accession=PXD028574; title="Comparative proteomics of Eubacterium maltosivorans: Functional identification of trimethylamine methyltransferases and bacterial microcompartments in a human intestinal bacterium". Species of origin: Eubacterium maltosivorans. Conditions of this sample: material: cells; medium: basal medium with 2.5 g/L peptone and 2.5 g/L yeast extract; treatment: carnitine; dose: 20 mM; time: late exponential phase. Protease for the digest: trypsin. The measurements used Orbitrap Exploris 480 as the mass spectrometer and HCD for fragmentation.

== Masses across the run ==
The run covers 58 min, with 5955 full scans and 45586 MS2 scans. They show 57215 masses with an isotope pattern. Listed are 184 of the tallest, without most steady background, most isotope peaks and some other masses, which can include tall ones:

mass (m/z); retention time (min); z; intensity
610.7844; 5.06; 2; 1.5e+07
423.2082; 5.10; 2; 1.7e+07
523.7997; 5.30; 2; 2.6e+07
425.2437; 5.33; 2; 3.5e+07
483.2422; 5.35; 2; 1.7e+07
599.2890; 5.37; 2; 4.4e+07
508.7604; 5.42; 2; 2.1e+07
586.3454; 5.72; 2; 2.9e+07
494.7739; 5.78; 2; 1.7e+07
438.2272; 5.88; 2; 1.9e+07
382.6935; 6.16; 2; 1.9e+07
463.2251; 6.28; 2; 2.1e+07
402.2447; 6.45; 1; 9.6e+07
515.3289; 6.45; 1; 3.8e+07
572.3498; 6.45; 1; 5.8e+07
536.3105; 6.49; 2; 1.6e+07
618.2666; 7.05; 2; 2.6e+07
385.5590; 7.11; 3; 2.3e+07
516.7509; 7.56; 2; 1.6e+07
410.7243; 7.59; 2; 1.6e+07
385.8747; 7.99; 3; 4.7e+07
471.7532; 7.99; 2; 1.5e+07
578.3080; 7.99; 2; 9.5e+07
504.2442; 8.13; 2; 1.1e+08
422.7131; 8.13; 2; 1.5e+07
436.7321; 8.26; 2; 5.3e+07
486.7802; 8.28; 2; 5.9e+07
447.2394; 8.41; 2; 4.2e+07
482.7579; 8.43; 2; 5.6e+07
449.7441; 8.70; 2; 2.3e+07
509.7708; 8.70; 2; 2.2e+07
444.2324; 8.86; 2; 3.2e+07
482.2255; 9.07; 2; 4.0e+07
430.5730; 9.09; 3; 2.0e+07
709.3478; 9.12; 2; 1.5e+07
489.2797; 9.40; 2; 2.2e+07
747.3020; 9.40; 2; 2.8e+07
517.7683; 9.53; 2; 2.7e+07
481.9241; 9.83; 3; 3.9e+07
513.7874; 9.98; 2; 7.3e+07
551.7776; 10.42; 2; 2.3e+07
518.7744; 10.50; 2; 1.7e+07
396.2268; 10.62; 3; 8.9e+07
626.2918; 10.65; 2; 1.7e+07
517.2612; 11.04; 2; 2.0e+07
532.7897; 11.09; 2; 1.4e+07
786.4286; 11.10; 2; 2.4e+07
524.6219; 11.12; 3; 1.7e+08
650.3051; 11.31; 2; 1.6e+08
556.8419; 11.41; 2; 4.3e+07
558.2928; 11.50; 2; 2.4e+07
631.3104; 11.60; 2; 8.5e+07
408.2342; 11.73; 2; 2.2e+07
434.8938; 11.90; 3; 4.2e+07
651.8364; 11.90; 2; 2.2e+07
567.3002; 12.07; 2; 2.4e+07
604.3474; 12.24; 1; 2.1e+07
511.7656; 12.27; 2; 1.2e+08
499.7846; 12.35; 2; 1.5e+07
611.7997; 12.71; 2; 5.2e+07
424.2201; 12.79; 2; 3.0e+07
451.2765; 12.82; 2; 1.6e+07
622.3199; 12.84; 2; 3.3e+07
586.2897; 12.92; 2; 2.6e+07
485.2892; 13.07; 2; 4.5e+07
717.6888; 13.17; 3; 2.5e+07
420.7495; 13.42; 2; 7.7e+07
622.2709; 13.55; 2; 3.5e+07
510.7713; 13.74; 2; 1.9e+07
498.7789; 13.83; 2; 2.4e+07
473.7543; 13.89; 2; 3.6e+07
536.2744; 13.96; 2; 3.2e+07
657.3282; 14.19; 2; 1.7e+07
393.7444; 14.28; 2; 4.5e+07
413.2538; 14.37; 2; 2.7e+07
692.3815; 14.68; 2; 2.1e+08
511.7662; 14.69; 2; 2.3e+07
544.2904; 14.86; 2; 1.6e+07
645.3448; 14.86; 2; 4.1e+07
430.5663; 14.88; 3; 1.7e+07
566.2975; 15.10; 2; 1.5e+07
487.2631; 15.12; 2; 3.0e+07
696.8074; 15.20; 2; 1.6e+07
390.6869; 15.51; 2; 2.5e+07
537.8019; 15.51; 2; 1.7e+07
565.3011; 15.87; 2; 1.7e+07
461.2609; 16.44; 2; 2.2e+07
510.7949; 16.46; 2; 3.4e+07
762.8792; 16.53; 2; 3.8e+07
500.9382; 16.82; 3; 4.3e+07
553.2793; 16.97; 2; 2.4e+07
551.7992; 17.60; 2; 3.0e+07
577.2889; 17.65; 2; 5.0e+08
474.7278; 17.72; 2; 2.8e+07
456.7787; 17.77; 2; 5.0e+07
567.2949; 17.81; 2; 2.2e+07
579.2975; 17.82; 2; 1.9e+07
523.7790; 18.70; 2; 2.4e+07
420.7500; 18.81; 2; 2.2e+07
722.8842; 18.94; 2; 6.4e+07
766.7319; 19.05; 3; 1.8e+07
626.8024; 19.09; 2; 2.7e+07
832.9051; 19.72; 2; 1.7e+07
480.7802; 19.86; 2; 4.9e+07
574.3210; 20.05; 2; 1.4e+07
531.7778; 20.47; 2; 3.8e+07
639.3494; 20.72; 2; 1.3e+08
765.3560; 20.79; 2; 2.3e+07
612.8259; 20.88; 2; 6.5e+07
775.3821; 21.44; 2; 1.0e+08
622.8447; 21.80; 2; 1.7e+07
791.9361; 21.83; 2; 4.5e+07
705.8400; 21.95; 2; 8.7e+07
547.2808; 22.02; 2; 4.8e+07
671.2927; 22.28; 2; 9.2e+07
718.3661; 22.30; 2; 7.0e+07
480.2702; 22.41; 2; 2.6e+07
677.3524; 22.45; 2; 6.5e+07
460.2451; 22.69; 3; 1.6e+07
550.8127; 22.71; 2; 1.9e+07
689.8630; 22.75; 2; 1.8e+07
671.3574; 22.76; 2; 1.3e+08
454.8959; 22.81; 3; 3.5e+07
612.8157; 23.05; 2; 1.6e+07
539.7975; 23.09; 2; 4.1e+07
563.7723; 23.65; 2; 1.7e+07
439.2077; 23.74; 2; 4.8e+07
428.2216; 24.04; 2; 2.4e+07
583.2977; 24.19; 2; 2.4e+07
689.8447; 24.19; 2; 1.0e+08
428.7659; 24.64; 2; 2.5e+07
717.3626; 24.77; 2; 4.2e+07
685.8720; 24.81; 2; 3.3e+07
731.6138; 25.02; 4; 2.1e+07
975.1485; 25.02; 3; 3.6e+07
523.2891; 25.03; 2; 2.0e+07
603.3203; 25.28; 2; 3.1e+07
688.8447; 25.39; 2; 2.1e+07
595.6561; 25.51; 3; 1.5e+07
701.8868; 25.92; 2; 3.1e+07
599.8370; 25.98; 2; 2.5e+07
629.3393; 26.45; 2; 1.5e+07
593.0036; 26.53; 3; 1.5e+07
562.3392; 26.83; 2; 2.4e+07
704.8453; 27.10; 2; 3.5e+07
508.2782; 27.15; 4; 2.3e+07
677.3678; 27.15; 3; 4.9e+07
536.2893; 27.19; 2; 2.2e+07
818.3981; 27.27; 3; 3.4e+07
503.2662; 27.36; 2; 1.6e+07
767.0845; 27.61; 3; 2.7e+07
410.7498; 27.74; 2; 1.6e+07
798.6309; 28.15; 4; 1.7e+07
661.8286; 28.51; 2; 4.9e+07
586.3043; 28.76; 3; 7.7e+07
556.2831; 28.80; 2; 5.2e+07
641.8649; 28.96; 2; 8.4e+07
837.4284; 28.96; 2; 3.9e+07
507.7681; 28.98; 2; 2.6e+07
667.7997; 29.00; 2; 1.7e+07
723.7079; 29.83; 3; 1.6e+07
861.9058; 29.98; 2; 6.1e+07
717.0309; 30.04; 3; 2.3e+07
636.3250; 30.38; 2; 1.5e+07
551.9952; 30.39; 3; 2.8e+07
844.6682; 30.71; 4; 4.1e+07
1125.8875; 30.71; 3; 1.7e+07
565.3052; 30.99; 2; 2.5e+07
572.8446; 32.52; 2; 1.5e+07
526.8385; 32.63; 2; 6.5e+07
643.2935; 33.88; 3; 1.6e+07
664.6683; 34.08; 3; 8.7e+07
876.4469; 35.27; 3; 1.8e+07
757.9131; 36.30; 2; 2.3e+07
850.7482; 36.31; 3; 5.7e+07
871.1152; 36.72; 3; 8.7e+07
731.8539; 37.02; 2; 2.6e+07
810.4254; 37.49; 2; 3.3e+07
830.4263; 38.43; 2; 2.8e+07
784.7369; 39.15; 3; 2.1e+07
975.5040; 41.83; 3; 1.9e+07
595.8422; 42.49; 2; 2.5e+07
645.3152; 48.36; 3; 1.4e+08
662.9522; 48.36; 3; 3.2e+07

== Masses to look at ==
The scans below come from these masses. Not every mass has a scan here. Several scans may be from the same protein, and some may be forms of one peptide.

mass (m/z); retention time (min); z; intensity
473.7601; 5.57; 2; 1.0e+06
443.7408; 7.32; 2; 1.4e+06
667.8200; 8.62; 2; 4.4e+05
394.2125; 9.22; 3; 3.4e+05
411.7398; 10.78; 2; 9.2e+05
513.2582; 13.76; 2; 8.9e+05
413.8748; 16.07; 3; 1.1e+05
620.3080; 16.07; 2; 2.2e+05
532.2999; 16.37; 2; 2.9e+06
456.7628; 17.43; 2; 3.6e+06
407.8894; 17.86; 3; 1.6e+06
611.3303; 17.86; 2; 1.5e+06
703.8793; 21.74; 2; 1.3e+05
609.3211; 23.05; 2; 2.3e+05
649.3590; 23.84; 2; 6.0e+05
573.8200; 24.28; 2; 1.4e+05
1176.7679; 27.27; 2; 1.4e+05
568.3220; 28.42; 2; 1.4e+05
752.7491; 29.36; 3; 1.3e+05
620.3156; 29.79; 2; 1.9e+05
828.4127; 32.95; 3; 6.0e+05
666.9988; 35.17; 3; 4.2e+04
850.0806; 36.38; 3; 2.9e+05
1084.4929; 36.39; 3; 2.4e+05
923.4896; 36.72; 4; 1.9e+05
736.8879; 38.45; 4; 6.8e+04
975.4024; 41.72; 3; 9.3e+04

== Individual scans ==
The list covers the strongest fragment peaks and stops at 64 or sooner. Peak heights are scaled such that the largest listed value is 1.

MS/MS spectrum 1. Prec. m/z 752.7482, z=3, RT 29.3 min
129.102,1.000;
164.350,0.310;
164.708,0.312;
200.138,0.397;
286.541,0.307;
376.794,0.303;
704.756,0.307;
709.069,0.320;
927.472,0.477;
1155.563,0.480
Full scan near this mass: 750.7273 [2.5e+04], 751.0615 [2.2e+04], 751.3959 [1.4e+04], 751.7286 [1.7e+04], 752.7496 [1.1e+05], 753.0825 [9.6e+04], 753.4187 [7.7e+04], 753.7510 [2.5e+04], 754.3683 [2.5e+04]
Proposed peptides:
1. AKLTLVSSTSIVEGGAHDVMLK, probability 60%
Peak identities:
- 129.102: y1-H2O
- 200.138: b2
- 927.472: y9
- 1155.563: y11

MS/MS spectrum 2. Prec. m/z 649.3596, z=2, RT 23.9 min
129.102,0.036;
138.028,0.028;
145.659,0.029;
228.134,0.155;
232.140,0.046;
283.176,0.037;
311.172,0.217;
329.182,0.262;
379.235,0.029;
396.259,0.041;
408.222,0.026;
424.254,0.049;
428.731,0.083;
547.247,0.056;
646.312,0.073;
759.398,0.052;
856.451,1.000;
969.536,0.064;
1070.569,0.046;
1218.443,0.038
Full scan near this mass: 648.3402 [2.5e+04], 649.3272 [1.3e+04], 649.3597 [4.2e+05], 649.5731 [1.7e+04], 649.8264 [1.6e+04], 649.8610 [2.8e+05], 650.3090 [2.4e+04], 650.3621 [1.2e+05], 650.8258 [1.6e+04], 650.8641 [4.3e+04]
Proposed peptides:
1. LNTLPIVAEDGR, probability 99%
Peak identities:
- 228.134: b2
- 232.140: y2
- 311.172: b3-H2O
- 329.182: b3
- 424.254: b4-H2O
- 428.731: y8++
- 547.247: y5
- 646.312: y6
- 759.398: y7
- 856.451: y8
- 969.536: y9

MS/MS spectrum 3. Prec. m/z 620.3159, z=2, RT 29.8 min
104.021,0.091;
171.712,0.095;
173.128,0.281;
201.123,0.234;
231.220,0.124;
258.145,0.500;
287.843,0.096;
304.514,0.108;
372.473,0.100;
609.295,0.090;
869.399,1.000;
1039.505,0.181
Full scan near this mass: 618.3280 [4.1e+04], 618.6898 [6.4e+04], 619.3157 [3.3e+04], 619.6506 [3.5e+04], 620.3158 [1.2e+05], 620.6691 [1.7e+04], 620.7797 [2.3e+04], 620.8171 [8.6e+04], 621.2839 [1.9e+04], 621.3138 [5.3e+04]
Proposed peptides:
1. SLGLPYTMAMR, probability 90%
Peak identities:
- 173.128: a2
- 201.123: b2
- 258.145: b3
- 869.399: y7
- 1039.505: y9

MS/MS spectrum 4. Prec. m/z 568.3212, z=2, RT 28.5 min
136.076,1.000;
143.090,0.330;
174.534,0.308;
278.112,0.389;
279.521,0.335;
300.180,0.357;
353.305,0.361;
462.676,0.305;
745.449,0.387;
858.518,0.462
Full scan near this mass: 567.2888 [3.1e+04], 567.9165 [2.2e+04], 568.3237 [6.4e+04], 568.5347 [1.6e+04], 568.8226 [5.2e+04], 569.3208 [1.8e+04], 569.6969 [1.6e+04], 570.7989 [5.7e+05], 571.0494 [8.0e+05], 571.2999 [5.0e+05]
Proposed peptides:
1. YNLSDGILLK, probability 60%
Peak identities:
- 136.076: immonium Y
- 278.112: b2
- 745.449: y7
- 858.518: y8

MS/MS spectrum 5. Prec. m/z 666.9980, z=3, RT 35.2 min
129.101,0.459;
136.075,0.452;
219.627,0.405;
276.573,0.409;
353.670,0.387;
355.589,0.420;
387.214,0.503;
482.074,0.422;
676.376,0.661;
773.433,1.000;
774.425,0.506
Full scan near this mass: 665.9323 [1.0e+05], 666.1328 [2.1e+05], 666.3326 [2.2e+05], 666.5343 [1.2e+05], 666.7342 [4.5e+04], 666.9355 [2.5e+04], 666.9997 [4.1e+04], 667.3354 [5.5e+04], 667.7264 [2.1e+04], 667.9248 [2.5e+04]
Proposed peptides:
1. LSFEEGVDSYVPYAGPLR, probability 60%
Peak identities:
- 136.075: immonium Y
- 387.214: y7++
- 676.376: y6
- 773.433: y7

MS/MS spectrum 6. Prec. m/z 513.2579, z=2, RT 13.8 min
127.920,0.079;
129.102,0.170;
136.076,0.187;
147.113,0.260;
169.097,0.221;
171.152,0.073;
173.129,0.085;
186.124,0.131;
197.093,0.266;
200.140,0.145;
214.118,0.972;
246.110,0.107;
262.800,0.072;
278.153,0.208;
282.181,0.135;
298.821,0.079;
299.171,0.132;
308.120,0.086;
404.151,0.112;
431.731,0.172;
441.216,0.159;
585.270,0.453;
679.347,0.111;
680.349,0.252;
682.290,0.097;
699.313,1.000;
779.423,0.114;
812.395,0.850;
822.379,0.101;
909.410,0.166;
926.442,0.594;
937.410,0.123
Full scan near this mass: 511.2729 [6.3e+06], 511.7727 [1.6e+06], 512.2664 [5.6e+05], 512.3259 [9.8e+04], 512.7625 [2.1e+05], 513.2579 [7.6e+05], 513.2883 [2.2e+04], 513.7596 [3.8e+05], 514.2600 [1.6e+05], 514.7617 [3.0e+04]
Proposed peptides:
1. VNINGSYMK, probability 99%
Peak identities:
- 129.102: y1-H2O
- 136.076: immonium Y
- 147.113: y1
- 186.124: a2
- 197.093: b2-NH3
- 214.118: b2
- 278.153: y2
- 441.216: y3
- 585.270: y5
- 682.290: y6-NH3
- 699.313: y6
- 812.395: y7
- 909.410: y8-NH3
- 926.442: y8

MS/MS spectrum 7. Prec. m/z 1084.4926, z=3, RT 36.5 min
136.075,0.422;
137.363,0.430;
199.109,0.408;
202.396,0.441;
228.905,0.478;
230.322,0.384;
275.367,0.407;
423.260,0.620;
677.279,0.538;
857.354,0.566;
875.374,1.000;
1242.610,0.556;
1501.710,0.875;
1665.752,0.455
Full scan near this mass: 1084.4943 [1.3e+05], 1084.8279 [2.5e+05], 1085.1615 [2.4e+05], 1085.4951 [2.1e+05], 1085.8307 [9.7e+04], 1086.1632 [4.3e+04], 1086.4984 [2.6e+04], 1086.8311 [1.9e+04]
Proposed peptides:
1. QHMLDSYPELQNMYSATDDNTQVFYLK, probability 60%
Peak identities:
- 136.075: immonium Y
- 423.260: y3
- 857.354: b7-H2O
- 875.374: b7
- 1242.610: y10
- 1501.710: y13

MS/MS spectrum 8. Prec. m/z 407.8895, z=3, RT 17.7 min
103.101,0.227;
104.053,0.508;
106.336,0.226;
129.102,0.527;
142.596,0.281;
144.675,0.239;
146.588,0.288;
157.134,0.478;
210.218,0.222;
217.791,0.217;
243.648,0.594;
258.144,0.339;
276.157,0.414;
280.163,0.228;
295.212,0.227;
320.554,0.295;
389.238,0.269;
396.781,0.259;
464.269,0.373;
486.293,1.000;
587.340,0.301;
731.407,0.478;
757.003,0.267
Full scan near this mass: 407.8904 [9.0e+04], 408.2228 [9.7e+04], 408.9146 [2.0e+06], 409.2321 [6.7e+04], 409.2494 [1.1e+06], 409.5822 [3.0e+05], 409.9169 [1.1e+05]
Proposed peptides:
1. VKEFMTPLEK, probability 90%
Peak identities:
- 104.053: immonium M
- 129.102: y1-H2O
- 243.648: y4++
- 258.144: y2-H2O
- 276.157: y2
- 389.238: y3
- 486.293: y4
- 587.340: y5

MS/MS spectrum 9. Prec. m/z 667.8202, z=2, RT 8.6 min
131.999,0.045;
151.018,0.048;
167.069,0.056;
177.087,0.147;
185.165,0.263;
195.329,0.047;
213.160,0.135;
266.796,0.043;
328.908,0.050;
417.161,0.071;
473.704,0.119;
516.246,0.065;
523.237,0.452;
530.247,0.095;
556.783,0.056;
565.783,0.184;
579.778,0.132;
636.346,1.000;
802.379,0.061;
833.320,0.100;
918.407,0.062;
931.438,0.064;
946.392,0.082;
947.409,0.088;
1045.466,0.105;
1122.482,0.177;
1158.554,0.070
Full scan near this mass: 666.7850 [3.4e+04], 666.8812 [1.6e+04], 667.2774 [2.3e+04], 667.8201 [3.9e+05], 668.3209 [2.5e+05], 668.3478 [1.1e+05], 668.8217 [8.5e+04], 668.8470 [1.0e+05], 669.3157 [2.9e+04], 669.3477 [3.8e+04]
Proposed peptides:
1. VLGEEHHENITG, probability 90%
Peak identities:
- 177.087: y2
- 185.165: a2
- 213.160: b2
- 523.237: b9++
- 579.778: b10++
- 802.379: b7
- 918.407: y8-H2O
- 931.438: b8
- 1045.466: b9
- 1122.482: y10
- 1158.554: b10

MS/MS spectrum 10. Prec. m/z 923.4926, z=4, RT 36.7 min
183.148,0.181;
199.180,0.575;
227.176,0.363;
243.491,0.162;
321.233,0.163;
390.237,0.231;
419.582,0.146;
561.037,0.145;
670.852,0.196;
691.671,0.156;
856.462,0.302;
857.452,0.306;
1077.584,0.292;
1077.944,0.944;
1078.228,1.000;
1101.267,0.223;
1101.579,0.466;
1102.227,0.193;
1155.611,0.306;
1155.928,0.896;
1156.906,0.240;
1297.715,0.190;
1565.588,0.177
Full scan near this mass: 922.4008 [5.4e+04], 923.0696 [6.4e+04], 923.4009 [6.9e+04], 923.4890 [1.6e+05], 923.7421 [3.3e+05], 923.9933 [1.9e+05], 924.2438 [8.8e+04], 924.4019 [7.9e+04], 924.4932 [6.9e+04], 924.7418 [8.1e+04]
Proposed peptides:
1. IIYAPEGTSLKEANNIIWDHKLNTLPIVAEDGR, probability 60%
Peak identities:
- 199.180: a2
- 227.176: b2
- 390.237: b3
- 856.462: y8
- 1077.584: y29+++
- 1101.267: y30+++
- 1155.611: y31+++
- 1297.715: y12

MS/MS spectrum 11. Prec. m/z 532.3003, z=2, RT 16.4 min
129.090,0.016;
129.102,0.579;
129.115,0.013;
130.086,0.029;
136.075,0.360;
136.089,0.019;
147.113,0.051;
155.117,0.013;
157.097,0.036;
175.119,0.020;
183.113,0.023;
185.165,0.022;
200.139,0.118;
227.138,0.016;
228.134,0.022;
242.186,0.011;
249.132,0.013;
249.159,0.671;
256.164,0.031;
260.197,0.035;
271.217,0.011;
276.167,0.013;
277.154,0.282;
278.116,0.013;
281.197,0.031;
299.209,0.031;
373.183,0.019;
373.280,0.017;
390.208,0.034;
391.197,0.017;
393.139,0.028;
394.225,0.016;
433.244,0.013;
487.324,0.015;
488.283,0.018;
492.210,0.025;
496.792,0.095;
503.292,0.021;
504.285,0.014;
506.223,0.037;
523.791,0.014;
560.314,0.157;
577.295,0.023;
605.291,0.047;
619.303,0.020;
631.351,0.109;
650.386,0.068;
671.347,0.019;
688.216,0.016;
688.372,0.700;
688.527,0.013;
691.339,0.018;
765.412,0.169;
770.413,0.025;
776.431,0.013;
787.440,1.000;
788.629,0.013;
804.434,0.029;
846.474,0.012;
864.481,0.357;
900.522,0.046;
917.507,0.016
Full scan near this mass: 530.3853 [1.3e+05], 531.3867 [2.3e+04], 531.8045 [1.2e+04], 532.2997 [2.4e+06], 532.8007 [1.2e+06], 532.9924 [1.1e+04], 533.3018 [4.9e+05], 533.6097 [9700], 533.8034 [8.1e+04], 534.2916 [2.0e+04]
Proposed peptides:
1. YIVGAGINTR, probability 99%
Peak identities:
- 129.102: int(VG-CO)
- 129.115: immonium R
- 136.075: immonium Y
- 157.097: int(VG)
- 175.119: y1
- 228.134: int(IN)
- 249.159: a2
- 276.167: y2
- 277.154: b2
- 373.183: y3-NH3
- 390.208: y3
- 394.225: y8++
- 433.244: b4
- 503.292: y4
- 504.285: b5
- 560.314: y5
- 631.351: y6
- 671.347: y7-NH3
- 688.372: y7
- 770.413: b8-H2O
- 787.440: y8
- 900.522: y9
Probable co-eluting peptide: AKVDYNLLK [z=2] - y1 147.113, b2 200.139, y2 260.197, b3 299.209, y3 373.280, y4 487.324, b5 577.295, y5 650.386, b6 691.339, y6 765.412, y7 864.481, b8 917.507

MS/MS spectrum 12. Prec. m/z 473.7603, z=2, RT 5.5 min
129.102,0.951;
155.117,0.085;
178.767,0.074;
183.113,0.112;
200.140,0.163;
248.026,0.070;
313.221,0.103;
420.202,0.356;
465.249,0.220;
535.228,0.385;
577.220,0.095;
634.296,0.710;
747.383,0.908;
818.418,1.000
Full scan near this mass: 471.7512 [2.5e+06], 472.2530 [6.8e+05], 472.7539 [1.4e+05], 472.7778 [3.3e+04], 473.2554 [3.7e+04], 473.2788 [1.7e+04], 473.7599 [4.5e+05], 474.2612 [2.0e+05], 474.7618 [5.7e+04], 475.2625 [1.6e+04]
Proposed peptides:
1. KAVAMVDGR, probability 90%
Peak identities:
- 183.113: b2-NH3
- 200.140: b2
- 465.249: precursor-NH3++
- 747.383: y7
- 818.418: y8

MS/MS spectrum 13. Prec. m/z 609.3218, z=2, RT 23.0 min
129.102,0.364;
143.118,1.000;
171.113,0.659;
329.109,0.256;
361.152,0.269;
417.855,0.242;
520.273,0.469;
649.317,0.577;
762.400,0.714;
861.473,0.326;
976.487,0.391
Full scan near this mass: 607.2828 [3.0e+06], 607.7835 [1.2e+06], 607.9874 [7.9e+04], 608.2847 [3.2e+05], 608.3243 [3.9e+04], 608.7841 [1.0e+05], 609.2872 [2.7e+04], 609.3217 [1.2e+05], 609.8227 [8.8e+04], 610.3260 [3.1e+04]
Proposed peptides:
1. GLADVLEGSQTK, probability 99%
Peak identities:
- 129.102: y1-H2O
- 143.118: a2
- 171.113: b2
- 520.273: y5
- 649.317: y6
- 762.400: y7
- 861.473: y8
- 976.487: y9

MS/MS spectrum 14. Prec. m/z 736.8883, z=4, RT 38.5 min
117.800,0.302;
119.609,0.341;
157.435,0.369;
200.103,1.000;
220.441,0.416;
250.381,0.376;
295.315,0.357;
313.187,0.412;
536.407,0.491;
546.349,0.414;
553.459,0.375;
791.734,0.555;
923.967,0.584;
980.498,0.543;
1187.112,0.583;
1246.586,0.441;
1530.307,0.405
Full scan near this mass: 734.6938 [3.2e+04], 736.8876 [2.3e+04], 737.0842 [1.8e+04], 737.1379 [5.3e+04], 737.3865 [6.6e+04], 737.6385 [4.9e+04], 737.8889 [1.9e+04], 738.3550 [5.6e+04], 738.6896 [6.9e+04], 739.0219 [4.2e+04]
Proposed peptides:
1. AQIIFPSDIIEVDYDHVTLGGDKGITK, probability 60%
Peak identities:
- 200.103: b2
- 313.187: b3
- 923.967: y17++
- 980.498: y18++

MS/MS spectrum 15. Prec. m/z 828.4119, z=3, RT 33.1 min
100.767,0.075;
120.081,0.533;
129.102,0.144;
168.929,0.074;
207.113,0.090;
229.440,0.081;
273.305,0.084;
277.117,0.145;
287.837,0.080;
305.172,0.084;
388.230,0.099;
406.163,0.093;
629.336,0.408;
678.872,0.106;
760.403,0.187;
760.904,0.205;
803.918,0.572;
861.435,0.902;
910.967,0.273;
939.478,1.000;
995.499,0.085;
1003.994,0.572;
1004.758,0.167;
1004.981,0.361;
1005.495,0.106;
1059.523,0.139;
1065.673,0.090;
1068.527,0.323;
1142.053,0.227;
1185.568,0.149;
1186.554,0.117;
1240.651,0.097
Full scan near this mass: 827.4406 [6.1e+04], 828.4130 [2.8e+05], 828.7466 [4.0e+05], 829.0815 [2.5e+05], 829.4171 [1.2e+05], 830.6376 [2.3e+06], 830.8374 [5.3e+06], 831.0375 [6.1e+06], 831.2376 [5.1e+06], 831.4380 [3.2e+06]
Proposed peptides:
1. LSFEEGVDSYVPYAGPLRDNVR, probability 99%
Peak identities:
- 120.081: immonium F
- 277.117: int(FE)
- 388.230: y3
- 406.163: int(FEE)
- 629.336: y11++
- 678.872: y12++
- 760.403: y13++
- 760.904: y13++ isotope
- 803.918: y14++
- 861.435: y15++
- 910.967: y16++
- 939.478: y17++
- 1003.994: y18++
- 1059.523: y19-H2O++
- 1068.527: y19++
- 1142.053: y20++
- 1185.568: y21++
- 1240.651: y11-NH3

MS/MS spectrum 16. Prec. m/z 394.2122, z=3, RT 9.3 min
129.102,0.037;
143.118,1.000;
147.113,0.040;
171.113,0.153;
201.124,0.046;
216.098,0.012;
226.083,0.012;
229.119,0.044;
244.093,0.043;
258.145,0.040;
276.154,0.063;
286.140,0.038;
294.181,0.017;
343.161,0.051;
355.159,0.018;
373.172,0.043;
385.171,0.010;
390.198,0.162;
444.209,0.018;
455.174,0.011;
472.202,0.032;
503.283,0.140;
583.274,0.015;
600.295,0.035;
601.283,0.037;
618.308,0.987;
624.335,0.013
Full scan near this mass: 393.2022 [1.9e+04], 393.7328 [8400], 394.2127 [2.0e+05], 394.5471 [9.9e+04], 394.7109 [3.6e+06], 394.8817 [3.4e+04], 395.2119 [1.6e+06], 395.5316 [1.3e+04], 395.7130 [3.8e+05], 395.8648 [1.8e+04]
Proposed peptides:
1. VADATVSKDFK, probability 99%
Peak identities:
- 129.102: y1-H2O
- 143.118: a2
- 147.113: y1
- 171.113: b2
- 201.124: int(TV)
- 258.145: a3
- 286.140: b3
- 294.181: y2
- 624.335: y5

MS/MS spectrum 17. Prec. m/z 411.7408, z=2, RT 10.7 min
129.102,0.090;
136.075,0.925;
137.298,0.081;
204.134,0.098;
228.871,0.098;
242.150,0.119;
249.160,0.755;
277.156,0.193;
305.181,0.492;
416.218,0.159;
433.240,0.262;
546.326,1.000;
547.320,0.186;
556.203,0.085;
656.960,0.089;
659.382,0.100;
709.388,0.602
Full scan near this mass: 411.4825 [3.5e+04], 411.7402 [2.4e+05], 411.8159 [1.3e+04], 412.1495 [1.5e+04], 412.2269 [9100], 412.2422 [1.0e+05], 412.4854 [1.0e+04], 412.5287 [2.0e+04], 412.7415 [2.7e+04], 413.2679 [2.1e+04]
Proposed peptides:
1. LYIQTGK, probability 95%
Peak identities:
- 129.102: y1-H2O
- 136.075: immonium Y
- 204.134: y2
- 242.150: int(IQ)
- 249.160: a2
- 277.156: b2
- 305.181: y3
- 416.218: y4-NH3
- 433.240: y4
- 546.326: y5
- 709.388: y6

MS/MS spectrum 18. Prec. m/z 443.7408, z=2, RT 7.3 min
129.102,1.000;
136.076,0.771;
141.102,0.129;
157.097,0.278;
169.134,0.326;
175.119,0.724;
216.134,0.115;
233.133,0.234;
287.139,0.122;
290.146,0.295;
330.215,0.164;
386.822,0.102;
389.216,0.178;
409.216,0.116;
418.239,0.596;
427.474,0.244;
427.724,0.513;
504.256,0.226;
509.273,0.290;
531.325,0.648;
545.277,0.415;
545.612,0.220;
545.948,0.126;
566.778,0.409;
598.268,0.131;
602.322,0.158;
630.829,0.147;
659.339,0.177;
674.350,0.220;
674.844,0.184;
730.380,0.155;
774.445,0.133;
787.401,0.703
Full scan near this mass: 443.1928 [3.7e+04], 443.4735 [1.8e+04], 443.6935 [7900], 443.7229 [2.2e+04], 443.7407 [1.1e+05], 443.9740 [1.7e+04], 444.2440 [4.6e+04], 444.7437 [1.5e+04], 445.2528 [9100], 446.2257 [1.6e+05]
Proposed peptides:
1. VGAGNVVDR, probability 99%
Peak identities:
- 129.102: a2
- 157.097: b2
- 175.119: y1
- 290.146: y2
- 389.216: y3
- 602.322: y5
- 659.339: y6
- 730.380: y7
- 787.401: y8

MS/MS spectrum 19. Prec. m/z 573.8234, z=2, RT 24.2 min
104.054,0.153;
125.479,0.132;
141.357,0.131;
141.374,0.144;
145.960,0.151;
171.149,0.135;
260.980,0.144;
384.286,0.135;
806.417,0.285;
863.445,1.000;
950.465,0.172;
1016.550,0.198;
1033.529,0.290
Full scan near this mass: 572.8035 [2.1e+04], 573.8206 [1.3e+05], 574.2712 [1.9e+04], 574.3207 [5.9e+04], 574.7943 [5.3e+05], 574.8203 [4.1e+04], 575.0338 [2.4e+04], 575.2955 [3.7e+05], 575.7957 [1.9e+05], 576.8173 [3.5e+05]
Proposed peptides:
1. IGIGGGSICITR, probability 90%
Peak identities:
- 806.417: y8
- 863.445: y9
- 1033.529: y11

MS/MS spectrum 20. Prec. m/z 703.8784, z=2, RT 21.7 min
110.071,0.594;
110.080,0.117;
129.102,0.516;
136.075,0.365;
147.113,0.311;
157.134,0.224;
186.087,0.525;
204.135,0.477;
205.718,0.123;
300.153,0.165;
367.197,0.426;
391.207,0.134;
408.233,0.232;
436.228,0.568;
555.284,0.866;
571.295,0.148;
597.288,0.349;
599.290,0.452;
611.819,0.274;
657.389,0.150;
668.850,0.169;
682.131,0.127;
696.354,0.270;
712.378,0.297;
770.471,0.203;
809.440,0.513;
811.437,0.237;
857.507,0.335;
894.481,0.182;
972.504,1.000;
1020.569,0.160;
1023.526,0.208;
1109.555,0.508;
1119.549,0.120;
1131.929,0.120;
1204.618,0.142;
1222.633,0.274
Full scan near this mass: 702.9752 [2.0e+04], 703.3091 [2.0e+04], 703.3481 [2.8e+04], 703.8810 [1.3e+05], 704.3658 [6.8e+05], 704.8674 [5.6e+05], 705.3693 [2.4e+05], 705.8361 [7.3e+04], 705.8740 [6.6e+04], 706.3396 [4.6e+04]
Proposed peptides:
1. LADSYSIVNTPVK, probability 98%
Peak identities:
- 129.102: y1-H2O
- 136.075: immonium Y
- 147.113: y1
- 157.134: a2
- 300.153: b3
- 611.819: y11++
- 657.389: y6
- 770.471: y7
- 857.507: y8
- 1020.569: y9
- 1204.618: y11-H2O
- 1222.633: y11
Probable co-eluting peptide: ANIHYLVTEYGK [z=2] - b2 186.087, y2 204.135, y3 367.197, b4 436.228, y5 597.288, b5 599.290, y6 696.354, b6 712.378, y7 809.440, y8 972.504, y9 1109.555

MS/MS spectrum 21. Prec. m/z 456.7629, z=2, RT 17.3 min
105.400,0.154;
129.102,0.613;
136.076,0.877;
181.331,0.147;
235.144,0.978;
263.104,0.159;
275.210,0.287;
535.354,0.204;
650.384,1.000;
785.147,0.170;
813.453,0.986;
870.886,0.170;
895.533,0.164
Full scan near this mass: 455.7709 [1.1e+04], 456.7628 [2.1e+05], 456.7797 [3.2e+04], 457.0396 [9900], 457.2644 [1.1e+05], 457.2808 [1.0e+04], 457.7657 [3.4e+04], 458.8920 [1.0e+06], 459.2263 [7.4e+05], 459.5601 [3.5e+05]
Proposed peptides:
1. VYDFLKK, probability 99%
Peak identities:
- 129.102: y1-H2O
- 136.076: immonium Y
- 235.144: a2
- 263.104: int(DF)
- 275.210: y2
- 535.354: y4
- 650.384: y5
- 813.453: y6

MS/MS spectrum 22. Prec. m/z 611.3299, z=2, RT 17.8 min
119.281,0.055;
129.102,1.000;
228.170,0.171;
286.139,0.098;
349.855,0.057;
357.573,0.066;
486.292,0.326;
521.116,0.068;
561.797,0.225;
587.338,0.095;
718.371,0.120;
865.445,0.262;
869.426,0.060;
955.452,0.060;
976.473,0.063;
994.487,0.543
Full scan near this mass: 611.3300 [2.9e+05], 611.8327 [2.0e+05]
Proposed peptides:
1. VKEFMTPLEK, probability 99%
Peak identities:
- 129.102: y1-H2O
- 228.170: b2
- 486.292: y4
- 561.797: y9++
- 587.338: y5
- 718.371: y6
- 865.445: y7
- 976.473: y8-H2O
- 994.487: y8

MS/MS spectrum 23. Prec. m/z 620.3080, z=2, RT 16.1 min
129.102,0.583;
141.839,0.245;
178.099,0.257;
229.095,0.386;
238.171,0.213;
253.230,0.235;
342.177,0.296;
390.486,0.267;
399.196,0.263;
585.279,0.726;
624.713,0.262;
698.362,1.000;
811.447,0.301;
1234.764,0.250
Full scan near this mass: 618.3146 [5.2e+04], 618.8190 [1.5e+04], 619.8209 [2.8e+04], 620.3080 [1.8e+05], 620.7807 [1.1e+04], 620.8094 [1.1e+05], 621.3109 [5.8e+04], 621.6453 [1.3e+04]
Proposed peptides:
1. EANNIIWDHK, probability 90%
Peak identities:
- 129.102: y1-H2O
- 229.095: int(NN)
- 342.177: int(NNI)
- 399.196: y3
- 585.279: y4
- 698.362: y5
- 811.447: y6

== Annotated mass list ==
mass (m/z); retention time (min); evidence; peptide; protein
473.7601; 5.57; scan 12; KAVAMVDGR; nadC
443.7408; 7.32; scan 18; VGAGNVVDR; IMP dehydrogenase (A0A4P9C9K0)
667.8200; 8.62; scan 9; VLGEEHHENITG; PRC-barrel domain-containing protein (A0A4P9C7N3)
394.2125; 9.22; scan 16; VADATVSKDFK; PRC-barrel domain-containing protein (A0A4P9C7N3)
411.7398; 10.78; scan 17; LYIQTGK; NimC/NimA family protein (A0A2A5TGD0)
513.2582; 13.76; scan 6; VNINGSYMK; IMP dehydrogenase (A0A4P9C9K0)
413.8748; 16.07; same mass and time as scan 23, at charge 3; EANNIIWDHK; IMP dehydrogenase (A0A4P9C9K0)
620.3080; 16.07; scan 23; EANNIIWDHK; IMP dehydrogenase (A0A4P9C9K0)
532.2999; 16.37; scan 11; YIVGAGINTR; IMP dehydrogenase (A0A4P9C9K0)
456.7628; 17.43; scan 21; VYDFLKK; NimC/NimA family protein (A0A2A5TGD0)
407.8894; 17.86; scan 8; VKEFMTPLEK; IMP dehydrogenase (A0A4P9C9K0)
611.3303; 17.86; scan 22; VKEFMTPLEK; IMP dehydrogenase (A0A4P9C9K0)
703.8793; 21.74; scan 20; LADSYSIVNTPVK; PRC-barrel domain-containing protein (A0A4P9C7N3)
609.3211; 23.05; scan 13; GLADVLEGSQTK; nadC
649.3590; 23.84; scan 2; LNTLPIVAEDGR; IMP dehydrogenase (A0A4P9C9K0)
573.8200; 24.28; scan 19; IGIGGGSICITR; IMP dehydrogenase (A0A4P9C9K0)
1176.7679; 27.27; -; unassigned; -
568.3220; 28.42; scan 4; YNLSDGILLK (uncertain); nadC, if the peptide is right
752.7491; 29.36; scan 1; AKLTLVSSTSIVEGGAHDVMLK (uncertain); IMP dehydrogenase (A0A4P9C9K0), if the peptide is right
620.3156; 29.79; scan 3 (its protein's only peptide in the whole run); SLGLPYTMAMR; Amino acid ABC transporter permease (A0A2A5T8F5) (rests on one peptide)
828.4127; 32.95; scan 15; LSFEEGVDSYVPYAGPLRDNVR; IMP dehydrogenase (A0A4P9C9K0)
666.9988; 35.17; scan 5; LSFEEGVDSYVPYAGPLR (uncertain); IMP dehydrogenase (A0A4P9C9K0), if the peptide is right
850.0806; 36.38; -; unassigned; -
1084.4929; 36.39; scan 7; QHMLDSYPELQNMYSATDDNTQVFYLK (uncertain); NimC/NimA family protein (A0A2A5TGD0), if the peptide is right
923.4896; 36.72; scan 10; IIYAPEGTSLKEANNIIWDHKLNTLPIVAEDGR (uncertain); IMP dehydrogenase (A0A4P9C9K0), if the peptide is right
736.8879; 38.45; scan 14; AQIIFPSDIIEVDYDHVTLGGDKGITK (uncertain); PRC-barrel domain-containing protein (A0A4P9C7N3), if the peptide is right
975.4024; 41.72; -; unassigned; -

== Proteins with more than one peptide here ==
- Scans 2, 6, 8, 11, 15, 18, 19, 22 and 23: 8 peptides of IMP dehydrogenase (CPZ25_008460, A0A4P9C9K0). These scans cover residues 163-172, 184-205, 232-241, 287-295, 311-322, 395-403 and 427-448 of its 502 residues. Scans 1, 5 and 10 may belong here too.
- Scans 9, 16 and 20: 3 peptides of PRC-barrel domain-containing protein (CPZ25_008960, A0A4P9C7N3). These scans cover residues 83-95, 105-115 and 170-181 of its 181 residues. Scan 14 may belong here too.
- Scans 12 and 13: 2 peptides of Probable nicotinate-nucleotide pyrophosphorylase [carboxylating] (nadC, A0A4P9C6X5). These scans cover residues 120-131 and 229-237 of its 286 residues. Scan 4 may belong here too.
- Scans 17 and 21: 2 peptides of NimC/NimA family protein (CPZ25_004665, A0A2A5TGD0). These scans cover residues 4-10 and 39-45 of its 130 residues. Scan 7 may belong here too.